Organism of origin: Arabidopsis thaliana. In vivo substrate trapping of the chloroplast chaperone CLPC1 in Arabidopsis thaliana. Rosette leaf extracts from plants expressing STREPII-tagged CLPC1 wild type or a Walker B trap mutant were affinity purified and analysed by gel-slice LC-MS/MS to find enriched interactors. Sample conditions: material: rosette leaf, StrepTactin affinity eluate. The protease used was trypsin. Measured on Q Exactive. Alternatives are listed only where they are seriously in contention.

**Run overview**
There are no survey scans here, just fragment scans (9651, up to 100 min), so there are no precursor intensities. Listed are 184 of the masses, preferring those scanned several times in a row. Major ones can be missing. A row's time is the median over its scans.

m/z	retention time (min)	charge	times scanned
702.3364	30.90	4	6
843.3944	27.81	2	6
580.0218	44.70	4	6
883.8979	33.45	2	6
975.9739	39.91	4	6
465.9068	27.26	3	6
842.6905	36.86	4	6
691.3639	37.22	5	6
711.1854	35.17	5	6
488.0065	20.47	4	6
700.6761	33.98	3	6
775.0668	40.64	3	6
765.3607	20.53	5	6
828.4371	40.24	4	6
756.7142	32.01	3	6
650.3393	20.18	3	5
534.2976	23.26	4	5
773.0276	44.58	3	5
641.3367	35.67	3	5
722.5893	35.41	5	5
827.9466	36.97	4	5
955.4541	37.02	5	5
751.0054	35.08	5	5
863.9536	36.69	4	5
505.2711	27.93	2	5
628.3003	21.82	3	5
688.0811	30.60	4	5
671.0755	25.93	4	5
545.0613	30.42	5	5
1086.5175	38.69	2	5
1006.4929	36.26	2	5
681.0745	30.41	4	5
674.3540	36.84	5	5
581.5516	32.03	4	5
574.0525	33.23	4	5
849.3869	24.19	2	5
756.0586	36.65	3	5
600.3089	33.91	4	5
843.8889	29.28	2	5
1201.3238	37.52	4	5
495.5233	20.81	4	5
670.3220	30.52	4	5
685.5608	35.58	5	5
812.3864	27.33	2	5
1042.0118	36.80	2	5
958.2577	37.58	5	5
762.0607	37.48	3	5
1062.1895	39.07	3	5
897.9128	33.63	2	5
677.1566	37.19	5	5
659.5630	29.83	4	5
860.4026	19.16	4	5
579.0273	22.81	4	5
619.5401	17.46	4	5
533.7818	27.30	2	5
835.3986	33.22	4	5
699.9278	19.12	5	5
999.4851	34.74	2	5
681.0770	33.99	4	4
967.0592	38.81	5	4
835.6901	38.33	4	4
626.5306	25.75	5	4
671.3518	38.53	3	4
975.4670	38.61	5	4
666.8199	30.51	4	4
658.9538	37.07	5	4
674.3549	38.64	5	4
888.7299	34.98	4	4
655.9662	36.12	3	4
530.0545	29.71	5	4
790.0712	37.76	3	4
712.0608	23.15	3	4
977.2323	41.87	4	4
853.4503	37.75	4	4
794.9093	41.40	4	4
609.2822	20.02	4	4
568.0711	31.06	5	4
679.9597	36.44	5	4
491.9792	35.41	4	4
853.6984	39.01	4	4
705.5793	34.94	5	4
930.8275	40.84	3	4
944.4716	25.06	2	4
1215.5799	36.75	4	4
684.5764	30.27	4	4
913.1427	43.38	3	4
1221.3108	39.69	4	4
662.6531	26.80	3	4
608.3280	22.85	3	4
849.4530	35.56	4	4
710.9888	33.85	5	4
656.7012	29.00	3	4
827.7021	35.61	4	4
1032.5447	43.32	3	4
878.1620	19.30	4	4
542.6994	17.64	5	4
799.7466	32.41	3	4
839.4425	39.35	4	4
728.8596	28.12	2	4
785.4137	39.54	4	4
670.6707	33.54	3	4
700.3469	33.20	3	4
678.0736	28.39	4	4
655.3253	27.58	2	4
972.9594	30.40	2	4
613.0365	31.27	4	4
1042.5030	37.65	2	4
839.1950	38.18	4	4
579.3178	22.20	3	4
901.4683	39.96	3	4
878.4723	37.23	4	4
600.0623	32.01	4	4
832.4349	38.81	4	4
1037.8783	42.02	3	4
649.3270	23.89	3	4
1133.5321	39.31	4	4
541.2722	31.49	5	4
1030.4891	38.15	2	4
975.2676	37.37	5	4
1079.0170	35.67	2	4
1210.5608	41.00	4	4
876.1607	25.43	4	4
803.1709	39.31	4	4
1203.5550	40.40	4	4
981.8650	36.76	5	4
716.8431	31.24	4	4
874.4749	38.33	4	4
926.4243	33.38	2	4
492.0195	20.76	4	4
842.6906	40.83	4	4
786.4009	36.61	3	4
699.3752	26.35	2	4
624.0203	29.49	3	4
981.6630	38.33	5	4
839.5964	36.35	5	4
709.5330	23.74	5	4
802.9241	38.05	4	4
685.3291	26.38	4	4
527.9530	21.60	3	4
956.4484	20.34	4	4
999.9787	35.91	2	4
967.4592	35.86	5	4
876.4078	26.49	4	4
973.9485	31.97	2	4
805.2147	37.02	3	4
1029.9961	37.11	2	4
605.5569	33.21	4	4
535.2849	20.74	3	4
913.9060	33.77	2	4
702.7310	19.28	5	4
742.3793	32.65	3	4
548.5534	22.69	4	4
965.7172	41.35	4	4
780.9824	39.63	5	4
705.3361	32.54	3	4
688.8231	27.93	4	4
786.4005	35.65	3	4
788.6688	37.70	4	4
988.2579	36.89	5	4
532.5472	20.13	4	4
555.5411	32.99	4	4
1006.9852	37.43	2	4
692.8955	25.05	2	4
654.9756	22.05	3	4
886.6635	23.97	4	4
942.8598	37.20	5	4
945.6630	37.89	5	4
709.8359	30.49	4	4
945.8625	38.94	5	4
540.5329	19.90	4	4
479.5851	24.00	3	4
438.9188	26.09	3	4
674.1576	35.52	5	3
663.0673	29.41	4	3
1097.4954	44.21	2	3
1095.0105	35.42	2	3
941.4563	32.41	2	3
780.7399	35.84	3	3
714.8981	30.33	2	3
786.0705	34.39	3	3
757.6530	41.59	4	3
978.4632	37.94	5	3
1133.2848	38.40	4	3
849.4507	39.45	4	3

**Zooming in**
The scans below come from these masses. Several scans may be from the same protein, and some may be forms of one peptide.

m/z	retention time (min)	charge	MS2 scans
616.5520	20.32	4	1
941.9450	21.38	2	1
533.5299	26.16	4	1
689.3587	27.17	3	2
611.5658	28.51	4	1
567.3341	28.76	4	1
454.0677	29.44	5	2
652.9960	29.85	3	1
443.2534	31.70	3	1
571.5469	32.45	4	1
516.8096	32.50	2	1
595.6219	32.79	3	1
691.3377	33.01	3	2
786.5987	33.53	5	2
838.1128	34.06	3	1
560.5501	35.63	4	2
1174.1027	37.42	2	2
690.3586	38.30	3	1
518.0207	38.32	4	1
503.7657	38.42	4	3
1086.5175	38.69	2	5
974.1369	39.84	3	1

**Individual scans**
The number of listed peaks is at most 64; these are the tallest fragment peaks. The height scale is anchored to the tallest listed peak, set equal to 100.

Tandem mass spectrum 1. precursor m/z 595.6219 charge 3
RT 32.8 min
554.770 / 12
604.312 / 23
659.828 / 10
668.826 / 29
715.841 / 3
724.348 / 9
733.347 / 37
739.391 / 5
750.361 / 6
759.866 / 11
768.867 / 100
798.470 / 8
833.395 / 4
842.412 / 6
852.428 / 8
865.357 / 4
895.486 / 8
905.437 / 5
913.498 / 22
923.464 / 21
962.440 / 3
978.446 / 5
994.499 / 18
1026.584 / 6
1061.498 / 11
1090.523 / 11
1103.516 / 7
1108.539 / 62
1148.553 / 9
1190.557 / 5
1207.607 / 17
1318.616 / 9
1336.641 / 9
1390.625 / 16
Explained peaks: 554.770 is y10²⁺; 604.312 is y11²⁺; 659.828 is y12-H2O²⁺; 668.826 is y12²⁺; 724.348 is y13-H2O²⁺; 733.347 is y13²⁺; 759.866 is y14-H2O²⁺; 768.867 is y14²⁺; 833.395 is y15-H2O²⁺; 842.412 is y15²⁺; 852.428 is y7; 905.437 is y8-H2O; 923.464 is y8; 994.499 is y9; 1090.523 is y10-H2O; 1108.539 is y10; 1190.557 is y11-NH3; 1207.607 is y11; 1318.616 is y12-H2O; 1336.641 is y12
Sequences that fit:
- TFAEEVNAAFRDSAEK 99%

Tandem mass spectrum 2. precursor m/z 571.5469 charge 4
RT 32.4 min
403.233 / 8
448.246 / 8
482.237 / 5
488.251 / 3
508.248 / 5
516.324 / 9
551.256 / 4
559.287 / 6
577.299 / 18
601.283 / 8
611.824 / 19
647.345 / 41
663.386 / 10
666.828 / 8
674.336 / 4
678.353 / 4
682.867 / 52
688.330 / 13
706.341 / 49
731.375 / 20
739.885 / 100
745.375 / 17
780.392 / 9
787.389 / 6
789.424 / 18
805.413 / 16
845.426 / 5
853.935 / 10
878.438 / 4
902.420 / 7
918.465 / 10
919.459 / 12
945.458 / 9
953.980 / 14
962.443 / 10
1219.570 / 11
Explained peaks: 559.287 is b5-H2O; 577.299 is b5; 611.824 is y10²⁺; 647.345 is y11²⁺; 674.336 is b12-NH3²⁺; 682.867 is y12²⁺; 688.330 is b6-H2O; 706.341 is b6; 731.375 is y13-NH3²⁺; 739.885 is y13²⁺; 787.389 is b7-H2O; 789.424 is y14²⁺; 805.413 is b7; 845.426 is y15-NH3²⁺; 853.935 is y15²⁺; 902.420 is b8-NH3; 918.465 is y16²⁺; 919.459 is b8; 945.458 is y17-NH3²⁺; 953.980 is y17²⁺
Sequences that fit:
- KTFAEEVNAAFRDSAEKELK 90%

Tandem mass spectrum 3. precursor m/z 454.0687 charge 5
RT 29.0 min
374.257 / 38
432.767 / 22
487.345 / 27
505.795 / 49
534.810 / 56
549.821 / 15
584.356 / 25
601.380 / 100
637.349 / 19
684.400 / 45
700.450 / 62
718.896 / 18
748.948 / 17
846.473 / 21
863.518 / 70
Explained peaks: 374.257 is y3; 487.345 is y4; 505.795 is y8²⁺; 584.356 is y5-NH3; 601.380 is y5; 684.400 is y11²⁺; 700.450 is y6; 863.518 is y7
Sequences that fit:
- IQVSNTKKPLFFYVNLAKR 90%

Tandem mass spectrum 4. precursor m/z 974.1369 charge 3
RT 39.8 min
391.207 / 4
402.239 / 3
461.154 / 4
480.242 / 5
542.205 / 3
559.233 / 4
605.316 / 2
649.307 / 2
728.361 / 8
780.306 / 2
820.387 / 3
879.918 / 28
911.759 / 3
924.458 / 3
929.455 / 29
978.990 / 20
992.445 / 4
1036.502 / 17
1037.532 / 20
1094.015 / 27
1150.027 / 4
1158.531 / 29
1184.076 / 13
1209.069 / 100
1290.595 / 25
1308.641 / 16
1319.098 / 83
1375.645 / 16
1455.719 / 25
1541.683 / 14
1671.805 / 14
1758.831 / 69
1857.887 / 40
Explained peaks: 461.154 is int(TEDD); 480.242 is y4; 728.361 is y13²⁺; 879.918 is y16²⁺; 929.455 is y17²⁺; 978.990 is y18²⁺; 1036.502 is y19²⁺; 1037.532 is y9; 1094.015 is y20²⁺; 1150.027 is y21-NH3²⁺; 1158.531 is y21²⁺; 1209.069 is y22²⁺; 1290.595 is y23²⁺; 1308.641 is y12; 1319.098 is y24²⁺; 1375.645 is y25²⁺; 1455.719 is y13; 1671.805 is y15; 1758.831 is y16; 1857.887 is y17
Sequences that fit:
- GILGYTEDDVVSTDFVGDNRSSIFDAK 99%

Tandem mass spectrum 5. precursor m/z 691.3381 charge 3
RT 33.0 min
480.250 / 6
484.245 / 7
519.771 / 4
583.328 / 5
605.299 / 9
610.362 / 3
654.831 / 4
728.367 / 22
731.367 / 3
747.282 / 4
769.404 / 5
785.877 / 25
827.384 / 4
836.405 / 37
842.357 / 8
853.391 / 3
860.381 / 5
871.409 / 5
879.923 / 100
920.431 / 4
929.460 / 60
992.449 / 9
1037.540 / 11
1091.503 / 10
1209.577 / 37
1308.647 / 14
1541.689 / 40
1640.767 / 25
Relative to scan 4, this peptide measures about 848.40 Da lighter. Recurring here: scan 4's y4, y9, y12, y13²⁺, y16²⁺ and y17²⁺.
Explained peaks: 480.250 is y4; 484.245 is b5-H2O; 605.299 is y11²⁺; 654.831 is y12²⁺; 728.367 is y13²⁺; 785.877 is y14²⁺; 827.384 is y15-H2O²⁺; 836.405 is y15²⁺; 871.409 is y16-NH3²⁺; 879.923 is y16²⁺; 920.431 is b9; 929.460 is y17²⁺; 1037.540 is y9; 1209.577 is y11; 1308.647 is y12
Sequences that fit:
- DVVSTDFVGDNRSSIFDAK 99%

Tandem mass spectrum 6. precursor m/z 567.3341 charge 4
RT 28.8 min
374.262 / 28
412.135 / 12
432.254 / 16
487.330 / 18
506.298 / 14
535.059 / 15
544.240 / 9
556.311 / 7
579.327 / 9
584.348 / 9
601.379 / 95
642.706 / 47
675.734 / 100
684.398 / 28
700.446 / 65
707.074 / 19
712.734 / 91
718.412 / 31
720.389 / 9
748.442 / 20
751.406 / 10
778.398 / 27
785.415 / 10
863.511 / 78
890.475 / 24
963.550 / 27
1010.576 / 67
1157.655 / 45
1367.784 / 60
Same neutral mass as scan 3, at another charge and at about the same time. The peaks in common include scan 3's y5, y6, y7 and y11²⁺.
Explained peaks: 432.254 is y7²⁺; 487.330 is y4; 579.327 is y9²⁺; 584.348 is y5-NH3; 601.379 is y5; 642.706 is y16³⁺; 675.734 is y17³⁺; 684.398 is y11²⁺; 700.446 is y6; 718.412 is y18³⁺; 748.442 is y12²⁺; 863.511 is y7; 963.550 is y16²⁺; 1010.576 is y8; 1157.655 is y9; 1367.784 is y11
Sequences that fit:
- IQVSNTKKPLFFYVNLAKR 99%

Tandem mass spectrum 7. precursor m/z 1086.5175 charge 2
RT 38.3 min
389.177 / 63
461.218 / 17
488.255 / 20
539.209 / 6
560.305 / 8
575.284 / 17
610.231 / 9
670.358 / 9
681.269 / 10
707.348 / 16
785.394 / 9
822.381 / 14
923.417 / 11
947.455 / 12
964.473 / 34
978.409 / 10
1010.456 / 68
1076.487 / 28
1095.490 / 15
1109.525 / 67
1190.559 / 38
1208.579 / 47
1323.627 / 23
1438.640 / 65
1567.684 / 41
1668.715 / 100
Compared with scan 4, this peptide measures about 748.37 Da lighter. Shifted by that mass: that scan's y13 to 707.348 (y6 here), y15 to 923.417 (y8 here), y16 to 1010.456 (y9 here), y17 to 1109.525 (y10 here).
Explained peaks: 461.218 is y4; 707.348 is y6; 822.381 is y7; 923.417 is y8; 1010.456 is y9; 1109.525 is y10; 1190.559 is y11-H2O; 1208.579 is y11; 1323.627 is y12; 1438.640 is y13; 1567.684 is y14; 1668.715 is y15
Sequences that fit:
- GILGYTEDDVVSTDFVGDNR 99%

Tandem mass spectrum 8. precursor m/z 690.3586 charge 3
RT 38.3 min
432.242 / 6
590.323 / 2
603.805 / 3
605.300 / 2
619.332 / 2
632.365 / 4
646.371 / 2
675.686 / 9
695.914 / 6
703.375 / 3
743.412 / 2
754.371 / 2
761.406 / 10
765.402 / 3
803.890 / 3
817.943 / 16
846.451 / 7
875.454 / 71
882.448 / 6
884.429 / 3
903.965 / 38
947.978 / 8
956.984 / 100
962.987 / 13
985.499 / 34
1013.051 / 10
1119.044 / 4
Explained peaks: 432.242 is y4; 605.300 is b9²⁺; 632.365 is y6; 646.371 is y11²⁺; 695.914 is y12²⁺; 754.371 is b12-NH3²⁺; 761.406 is y7; 817.943 is y14²⁺; 903.965 is y15²⁺; 985.499 is y16²⁺
Sequences that fit:
- VYD[Carbamidomethyl]DEVRKFVESLGVEK 35%
- [Carbamidomethyl]-VYDDEVRKFVESLGVEK 15%
- VYDDE[Carbamidomethyl]VRKFVESLGVEK 10%
- VYDD[Carbamidomethyl]EVRKFVESLGVEK 10%
- none of these 30%
Too few site-determining ions to place the modification firmly.

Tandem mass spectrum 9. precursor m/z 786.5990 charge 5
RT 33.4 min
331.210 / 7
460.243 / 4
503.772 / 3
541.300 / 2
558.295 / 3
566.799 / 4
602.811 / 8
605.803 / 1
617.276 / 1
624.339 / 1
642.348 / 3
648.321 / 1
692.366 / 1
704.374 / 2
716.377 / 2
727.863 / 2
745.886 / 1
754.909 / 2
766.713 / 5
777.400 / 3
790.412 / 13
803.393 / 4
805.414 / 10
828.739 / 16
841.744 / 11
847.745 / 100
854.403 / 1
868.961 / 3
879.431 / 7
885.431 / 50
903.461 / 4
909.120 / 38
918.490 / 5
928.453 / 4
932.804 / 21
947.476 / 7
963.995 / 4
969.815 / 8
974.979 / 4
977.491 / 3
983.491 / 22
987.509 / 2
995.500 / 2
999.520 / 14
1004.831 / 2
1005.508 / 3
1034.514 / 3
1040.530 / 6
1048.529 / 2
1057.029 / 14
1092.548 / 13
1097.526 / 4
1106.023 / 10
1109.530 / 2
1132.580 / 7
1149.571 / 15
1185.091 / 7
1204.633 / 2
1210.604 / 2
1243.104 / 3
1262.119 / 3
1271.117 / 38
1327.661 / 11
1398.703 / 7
Explained peaks: 460.243 is y4; 541.300 is b5; 566.799 is y10²⁺; 624.339 is b6-H2O; 642.348 is b6; 648.321 is y11²⁺; 766.713 is y21³⁺; 805.414 is b7; 828.739 is y23³⁺; 847.745 is y24³⁺; 885.431 is y25³⁺; 909.120 is y26³⁺; 918.490 is b8; 932.804 is y27³⁺; 947.476 is y8; 963.995 is y17²⁺; 987.509 is b9-H2O; 999.520 is y18²⁺; 1005.508 is b9; 1048.529 is y19-NH3²⁺; 1057.029 is y19²⁺; 1092.548 is y20²⁺; 1132.580 is y10; 1149.571 is y21²⁺; 1185.091 is y22²⁺; 1204.633 is b11; 1262.119 is y24-H2O²⁺; 1271.117 is y24²⁺; 1327.661 is y25²⁺; 1398.703 is y27²⁺
Sequences that fit:
- VQLAETYLSQAALGDANADAIGRGTFYGKTEEKEPSK 99%

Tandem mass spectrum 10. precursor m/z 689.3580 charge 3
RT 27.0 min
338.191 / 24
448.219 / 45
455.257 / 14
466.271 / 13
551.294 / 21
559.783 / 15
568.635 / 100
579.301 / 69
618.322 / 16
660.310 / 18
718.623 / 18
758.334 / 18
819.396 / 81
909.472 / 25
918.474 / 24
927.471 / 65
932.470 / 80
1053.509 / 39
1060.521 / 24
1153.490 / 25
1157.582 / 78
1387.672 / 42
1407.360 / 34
Explained peaks: 448.219 is y3; 551.294 is b5; 579.301 is y9²⁺; 618.322 is y15³⁺; 819.396 is y6; 909.472 is b8; 932.470 is y7; 1060.521 is y8; 1157.582 is y9; 1387.672 is y11
Sequences that fit:
- NVSHLKTEPQLELEWDK 90%

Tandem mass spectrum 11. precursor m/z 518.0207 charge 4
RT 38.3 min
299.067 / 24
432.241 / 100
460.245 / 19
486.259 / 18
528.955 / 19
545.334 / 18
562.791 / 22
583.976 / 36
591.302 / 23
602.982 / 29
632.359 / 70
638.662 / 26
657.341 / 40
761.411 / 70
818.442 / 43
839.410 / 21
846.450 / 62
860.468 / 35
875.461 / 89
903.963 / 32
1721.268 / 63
Explained peaks: 432.241 is y4; 545.334 is y5; 602.982 is y15³⁺; 632.359 is y6; 657.341 is y16³⁺; 761.411 is y7; 839.410 is b14-NH3²⁺; 846.450 is y14²⁺; 860.468 is y8; 903.963 is y15²⁺
Sequences that fit:
- VYDDEVRK[Carbamidomethyl]FVESLGVEK 40%
- VYDDE[Carbamidomethyl]VRKFVESLGVEK 15%
- VYDD[Carbamidomethyl]EVRKFVESLGVEK 15%
- none of these 30%
Too few site-determining ions to place the modification firmly.

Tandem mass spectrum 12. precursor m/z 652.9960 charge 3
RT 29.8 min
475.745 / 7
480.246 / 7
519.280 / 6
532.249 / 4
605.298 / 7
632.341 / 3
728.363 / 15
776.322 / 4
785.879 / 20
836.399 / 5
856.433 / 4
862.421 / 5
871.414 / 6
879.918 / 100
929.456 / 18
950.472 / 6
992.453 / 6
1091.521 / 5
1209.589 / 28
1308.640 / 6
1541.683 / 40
Against scan 5, this peptide measures about 115.03 Da lighter. Shared peaks include scan 5's y11, y11²⁺, y12, y13²⁺, y14²⁺, y15²⁺, y16²⁺ and y17²⁺.
Explained peaks: 480.246 is y4; 519.280 is y9²⁺; 605.298 is y11²⁺; 728.363 is y13²⁺; 785.879 is y14²⁺; 836.399 is y15²⁺; 871.414 is y16-NH3²⁺; 879.918 is y16²⁺; 929.456 is y17²⁺; 1209.589 is y11; 1308.640 is y12
Sequences that fit:
- VVSTDFVGDNRSSIFDAK 99%

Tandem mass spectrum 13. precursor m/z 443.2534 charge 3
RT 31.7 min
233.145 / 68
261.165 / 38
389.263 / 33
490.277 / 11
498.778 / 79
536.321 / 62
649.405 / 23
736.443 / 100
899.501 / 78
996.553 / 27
Explained peaks: 498.778 is y8²⁺; 536.321 is y4; 649.405 is y5; 736.443 is y6; 899.501 is y7; 996.553 is y8
Sequences that fit:
- LFAPYSIFK[Carbamidomethyl]GK 65%
- LFAPYSIFKGK[Carbamidomethyl] 5%
- none of these 30%
Too few site-determining ions to place the modification firmly.

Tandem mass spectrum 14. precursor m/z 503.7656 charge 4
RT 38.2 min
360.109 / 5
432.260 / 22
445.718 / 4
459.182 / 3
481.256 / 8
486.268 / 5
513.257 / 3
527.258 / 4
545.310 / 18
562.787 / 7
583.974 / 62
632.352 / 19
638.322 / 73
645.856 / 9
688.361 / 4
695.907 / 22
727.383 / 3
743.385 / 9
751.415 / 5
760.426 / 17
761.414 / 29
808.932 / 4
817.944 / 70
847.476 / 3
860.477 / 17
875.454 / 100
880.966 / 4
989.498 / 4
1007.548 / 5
Explained peaks: 583.974 is y15³⁺; 632.352 is y6; 638.322 is y16³⁺; 695.907 is y12²⁺; 743.385 is y7-H2O; 751.415 is y13-H2O²⁺; 760.426 is y13²⁺; 761.414 is y7; 808.932 is y14-H2O²⁺; 817.944 is y14²⁺; 860.477 is y8; 875.454 is y15²⁺; 1007.548 is y9
Sequences that fit:
- VYDDEVRKFVESLGVEK 99%

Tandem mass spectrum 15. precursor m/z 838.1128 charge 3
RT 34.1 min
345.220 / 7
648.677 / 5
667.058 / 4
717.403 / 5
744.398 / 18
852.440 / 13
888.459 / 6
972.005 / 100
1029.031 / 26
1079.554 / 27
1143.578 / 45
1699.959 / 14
Explained peaks: 345.220 is y3; 744.398 is y14²⁺; 852.440 is y16²⁺; 888.459 is y8-H2O; 972.005 is y19²⁺; 1029.031 is y20²⁺; 1079.554 is y21²⁺; 1143.578 is y23²⁺
Sequences that fit:
- IIGATNPAASEPGTIRGDFAIDIGR 90%

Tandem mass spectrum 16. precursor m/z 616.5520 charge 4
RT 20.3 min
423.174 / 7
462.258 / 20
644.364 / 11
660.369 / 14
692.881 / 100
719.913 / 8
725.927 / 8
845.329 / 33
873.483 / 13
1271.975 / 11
Explained peaks: 423.174 is b8²⁺; 462.258 is y13³⁺; 644.364 is y12²⁺; 660.369 is y6; 692.881 is y13²⁺; 845.329 is b8; 873.483 is y8
Sequences that fit:
- DQKGGDEDYAPGTQKNVSGEVIR 60%
- none of these 40%

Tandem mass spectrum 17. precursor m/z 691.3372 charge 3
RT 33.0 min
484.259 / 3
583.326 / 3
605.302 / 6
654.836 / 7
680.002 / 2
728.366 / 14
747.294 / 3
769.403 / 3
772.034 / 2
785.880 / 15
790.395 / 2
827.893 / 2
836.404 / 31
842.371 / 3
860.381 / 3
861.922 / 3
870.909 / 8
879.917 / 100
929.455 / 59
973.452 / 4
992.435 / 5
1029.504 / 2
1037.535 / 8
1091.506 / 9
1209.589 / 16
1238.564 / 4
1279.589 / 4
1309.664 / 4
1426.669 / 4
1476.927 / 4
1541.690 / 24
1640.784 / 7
Same precursor as scan 5 and at about the same time. Shared peaks include that scan's y11, y11²⁺, y12²⁺, y13²⁺, y14²⁺, y15²⁺, y16²⁺ and y17²⁺.
Explained peaks: 605.302 is y11²⁺; 654.836 is y12²⁺; 728.366 is y13²⁺; 785.880 is y14²⁺; 827.893 is y15-NH3²⁺; 836.404 is y15²⁺; 870.909 is y16-H2O²⁺; 879.917 is y16²⁺; 929.455 is y17²⁺; 1037.535 is y9; 1209.589 is y11
Sequences that fit:
- DVVSTDFVGDNRSSIFDAK 90%

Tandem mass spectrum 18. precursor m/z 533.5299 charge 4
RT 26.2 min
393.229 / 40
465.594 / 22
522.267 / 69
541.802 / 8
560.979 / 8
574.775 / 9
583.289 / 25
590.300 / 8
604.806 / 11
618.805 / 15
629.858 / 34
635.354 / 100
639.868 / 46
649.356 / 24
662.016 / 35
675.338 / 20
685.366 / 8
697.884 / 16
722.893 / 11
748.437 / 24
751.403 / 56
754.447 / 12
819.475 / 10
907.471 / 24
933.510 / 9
Explained peaks: 393.229 is y3; 522.267 is y4; 635.354 is y5; 662.016 is y17³⁺; 748.437 is y6; 819.475 is y7; 907.471 is y15²⁺; 933.510 is y8
Sequences that fit:
- FAVDEHNKKENALLEFAR 90%

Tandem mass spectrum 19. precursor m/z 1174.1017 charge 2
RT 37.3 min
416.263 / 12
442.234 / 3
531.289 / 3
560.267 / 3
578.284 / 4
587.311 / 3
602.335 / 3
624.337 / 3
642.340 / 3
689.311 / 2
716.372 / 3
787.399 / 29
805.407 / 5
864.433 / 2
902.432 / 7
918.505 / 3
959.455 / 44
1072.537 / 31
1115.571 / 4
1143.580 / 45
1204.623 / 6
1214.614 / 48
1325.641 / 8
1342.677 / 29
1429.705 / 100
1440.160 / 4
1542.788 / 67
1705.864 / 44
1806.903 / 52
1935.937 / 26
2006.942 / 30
Against scan 9, this peptide measures about 1581.77 Da lighter. Shared peaks include that scan's b6, b7, b8 and b11.
Explained peaks: 416.263 is y4; 531.289 is y5; 602.335 is y6; 624.337 is b6-H2O; 642.340 is b6; 716.372 is y7; 787.399 is y8; 805.407 is b7; 902.432 is y9; 918.505 is b8; 959.455 is y10; 1072.537 is y11; 1115.571 is b10-H2O; 1143.580 is y12; 1204.623 is b11; 1214.614 is y13; 1325.641 is y14-NH3; 1342.677 is y14; 1429.705 is y15; 1542.788 is y16; 1705.864 is y17; 1806.903 is y18; 1935.937 is y19
Sequences that fit:
- VQLAETYLSQAALGDANADAIGR 99%

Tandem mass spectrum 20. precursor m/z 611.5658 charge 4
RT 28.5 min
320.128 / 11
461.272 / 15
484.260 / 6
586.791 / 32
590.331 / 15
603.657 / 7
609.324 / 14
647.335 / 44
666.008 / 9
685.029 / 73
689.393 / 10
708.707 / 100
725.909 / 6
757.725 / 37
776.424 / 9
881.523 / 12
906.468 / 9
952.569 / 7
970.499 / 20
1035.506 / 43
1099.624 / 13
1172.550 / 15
Explained peaks: 320.128 is b3; 586.791 is y11²⁺; 590.331 is y5; 647.335 is y18³⁺; 685.029 is y19³⁺; 689.393 is y6; 708.707 is y20³⁺; 757.725 is y21³⁺; 776.424 is y7; 970.499 is y18²⁺; 1035.506 is y10; 1172.550 is y11
Sequences that fit:
- GDFAIDIGRNVIHGSDSVESARK 90%

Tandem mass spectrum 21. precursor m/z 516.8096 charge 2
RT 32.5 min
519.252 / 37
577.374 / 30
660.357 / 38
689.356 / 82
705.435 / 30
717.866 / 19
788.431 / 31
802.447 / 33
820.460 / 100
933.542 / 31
Explained peaks: 577.374 is y5; 705.435 is y6; 788.431 is b7; 802.447 is y7-H2O; 820.460 is y7; 933.542 is y8
Sequences that fit:
- VLDQKFGII 99%

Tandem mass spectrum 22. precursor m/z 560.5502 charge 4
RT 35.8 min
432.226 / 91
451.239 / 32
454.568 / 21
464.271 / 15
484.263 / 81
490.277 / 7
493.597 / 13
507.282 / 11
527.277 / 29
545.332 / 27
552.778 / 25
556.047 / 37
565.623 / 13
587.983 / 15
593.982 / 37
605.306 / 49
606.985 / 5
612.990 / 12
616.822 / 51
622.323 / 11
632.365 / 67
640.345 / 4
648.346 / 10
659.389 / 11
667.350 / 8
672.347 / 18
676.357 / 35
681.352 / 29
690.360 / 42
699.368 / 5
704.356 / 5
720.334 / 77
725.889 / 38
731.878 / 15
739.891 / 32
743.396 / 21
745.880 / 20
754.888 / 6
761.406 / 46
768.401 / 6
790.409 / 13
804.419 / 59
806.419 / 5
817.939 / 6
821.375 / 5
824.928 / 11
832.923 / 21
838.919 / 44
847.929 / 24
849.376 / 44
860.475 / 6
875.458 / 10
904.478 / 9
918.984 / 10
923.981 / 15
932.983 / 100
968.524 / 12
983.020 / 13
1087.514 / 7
Relative to scan 14, the neutral mass is about 227.14 Da heavier. Shared peaks include scan 14's y6, y7, y8, y14²⁺ and y15²⁺.
Explained peaks: 464.271 is y12³⁺; 490.277 is b4; 493.597 is b12³⁺; 507.282 is y13³⁺; 545.332 is y5; 552.778 is b9²⁺; 556.047 is parent-H2O⁴⁺; 565.623 is b14³⁺; 605.306 is b5; 616.822 is b10²⁺; 622.323 is b16³⁺; 632.365 is y6; 681.352 is b11-H2O²⁺; 690.360 is b11²⁺; 720.334 is b6; 739.891 is b12²⁺; 743.396 is y7-H2O; 761.406 is y7; 804.419 is b13²⁺; 817.939 is y14²⁺; 821.375 is a7; 838.919 is b14-H2O²⁺; 847.929 is b14²⁺; 849.376 is b7; 860.475 is y8; 875.458 is y15²⁺; 904.478 is b15²⁺; 923.981 is b16-H2O²⁺; 932.983 is b16²⁺; 1087.514 is b9-NH3
Sequences that fit:
- ARVYDDEVRKFVESLGVEK 99%

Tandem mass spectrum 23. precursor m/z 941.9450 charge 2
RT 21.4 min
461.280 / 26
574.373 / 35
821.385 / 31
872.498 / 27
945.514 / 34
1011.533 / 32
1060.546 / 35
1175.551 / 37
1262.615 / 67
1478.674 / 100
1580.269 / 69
Explained peaks: 461.280 is y4; 574.373 is y5; 821.385 is y14²⁺; 945.514 is y8; 1060.546 is y9; 1175.551 is y10; 1262.615 is y11; 1478.674 is y13
Sequences that fit:
- GLAYDTSDDQQDITRGK 99%

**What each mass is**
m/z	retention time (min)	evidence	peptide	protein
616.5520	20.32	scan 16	DQKGGDEDYAPGTQKNVSGEVIR (uncertain)	F24D7.19, if the peptide is right
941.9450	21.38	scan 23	GLAYDTSDDQQDITRGK	RCA
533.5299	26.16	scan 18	FAVDEHNKKENALLEFAR	CYS6
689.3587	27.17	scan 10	NVSHLKTEPQLELEWDK	WHY2
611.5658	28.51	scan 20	GDFAIDIGRNVIHGSDSVESARK	NDK1
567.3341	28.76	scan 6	IQVSNTKKPLFFYVNLAKR	IRP5
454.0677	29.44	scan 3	IQVSNTKKPLFFYVNLAKR	IRP5
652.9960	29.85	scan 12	VVSTDFVGDNRSSIFDAK	GAPC2 (or a close relative)
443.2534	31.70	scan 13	LFAPYSIFK[Carbamidomethyl]GK (uncertain)	WHY2, if the peptide is right
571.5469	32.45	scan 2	KTFAEEVNAAFRDSAEKELK	GAPA1
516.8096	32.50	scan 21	VLDQKFGII	GAPA1 (or a close relative)
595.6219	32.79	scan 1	TFAEEVNAAFRDSAEK	GAPA1
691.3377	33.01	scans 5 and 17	DVVSTDFVGDNRSSIFDAK	GAPC2 (or a close relative)
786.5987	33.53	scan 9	VQLAETYLSQAALGDANADAIGRGTFYGKTEEKEPSK	a variant or close relative of RCA
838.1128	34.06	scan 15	IIGATNPAASEPGTIRGDFAIDIGR	NDK1
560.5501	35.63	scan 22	ARVYDDEVRKFVESLGVEK	RCA
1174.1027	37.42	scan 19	VQLAETYLSQAALGDANADAIGR	RCA
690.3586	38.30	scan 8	VYD[Carbamidomethyl]DEVRKFVESLGVEK (only a guess)	RCA, if the peptide is right
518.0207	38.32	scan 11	VYDDEVRK[Carbamidomethyl]FVESLGVEK (only a guess)	RCA, if the peptide is right
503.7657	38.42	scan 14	VYDDEVRKFVESLGVEK	RCA
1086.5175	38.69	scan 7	GILGYTEDDVVSTDFVGDNR	GAPC2 (or a close relative)
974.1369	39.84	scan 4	GILGYTEDDVVSTDFVGDNRSSIFDAK	GAPC2 (or a close relative)

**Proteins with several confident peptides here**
- Scans 1, 2 and 21: 3 peptides of Glyceraldehyde-3-phosphate dehydrogenase GAPA1, chloroplastic (GAPA1, P25856). These scans cover residues 224-232 and 312-331 of its 396 residues. 1 of the peptides could also come from a close relative.
- Scans 4, 5, 7, 12 and 17: 4 peptides of Glyceraldehyde-3-phosphate dehydrogenase GAPC2, cytosolic (GAPC2, Q9FX54). These scans cover residues 276-302 of its 338 residues. Each could also come from a close relative.
- Scans 9, 14, 19, 22 and 23: 5 peptides of Ribulose bisphosphate carboxylase/oxygenase activase, chloroplastic (RCA, P10896) or of its close relatives. Scans 8 and 11 may belong here too.
- Scans 15 and 20: 2 peptides of Nucleoside diphosphate kinase 1 (NDK1, P39207). These scans cover residues 87-125 of its 149 residues.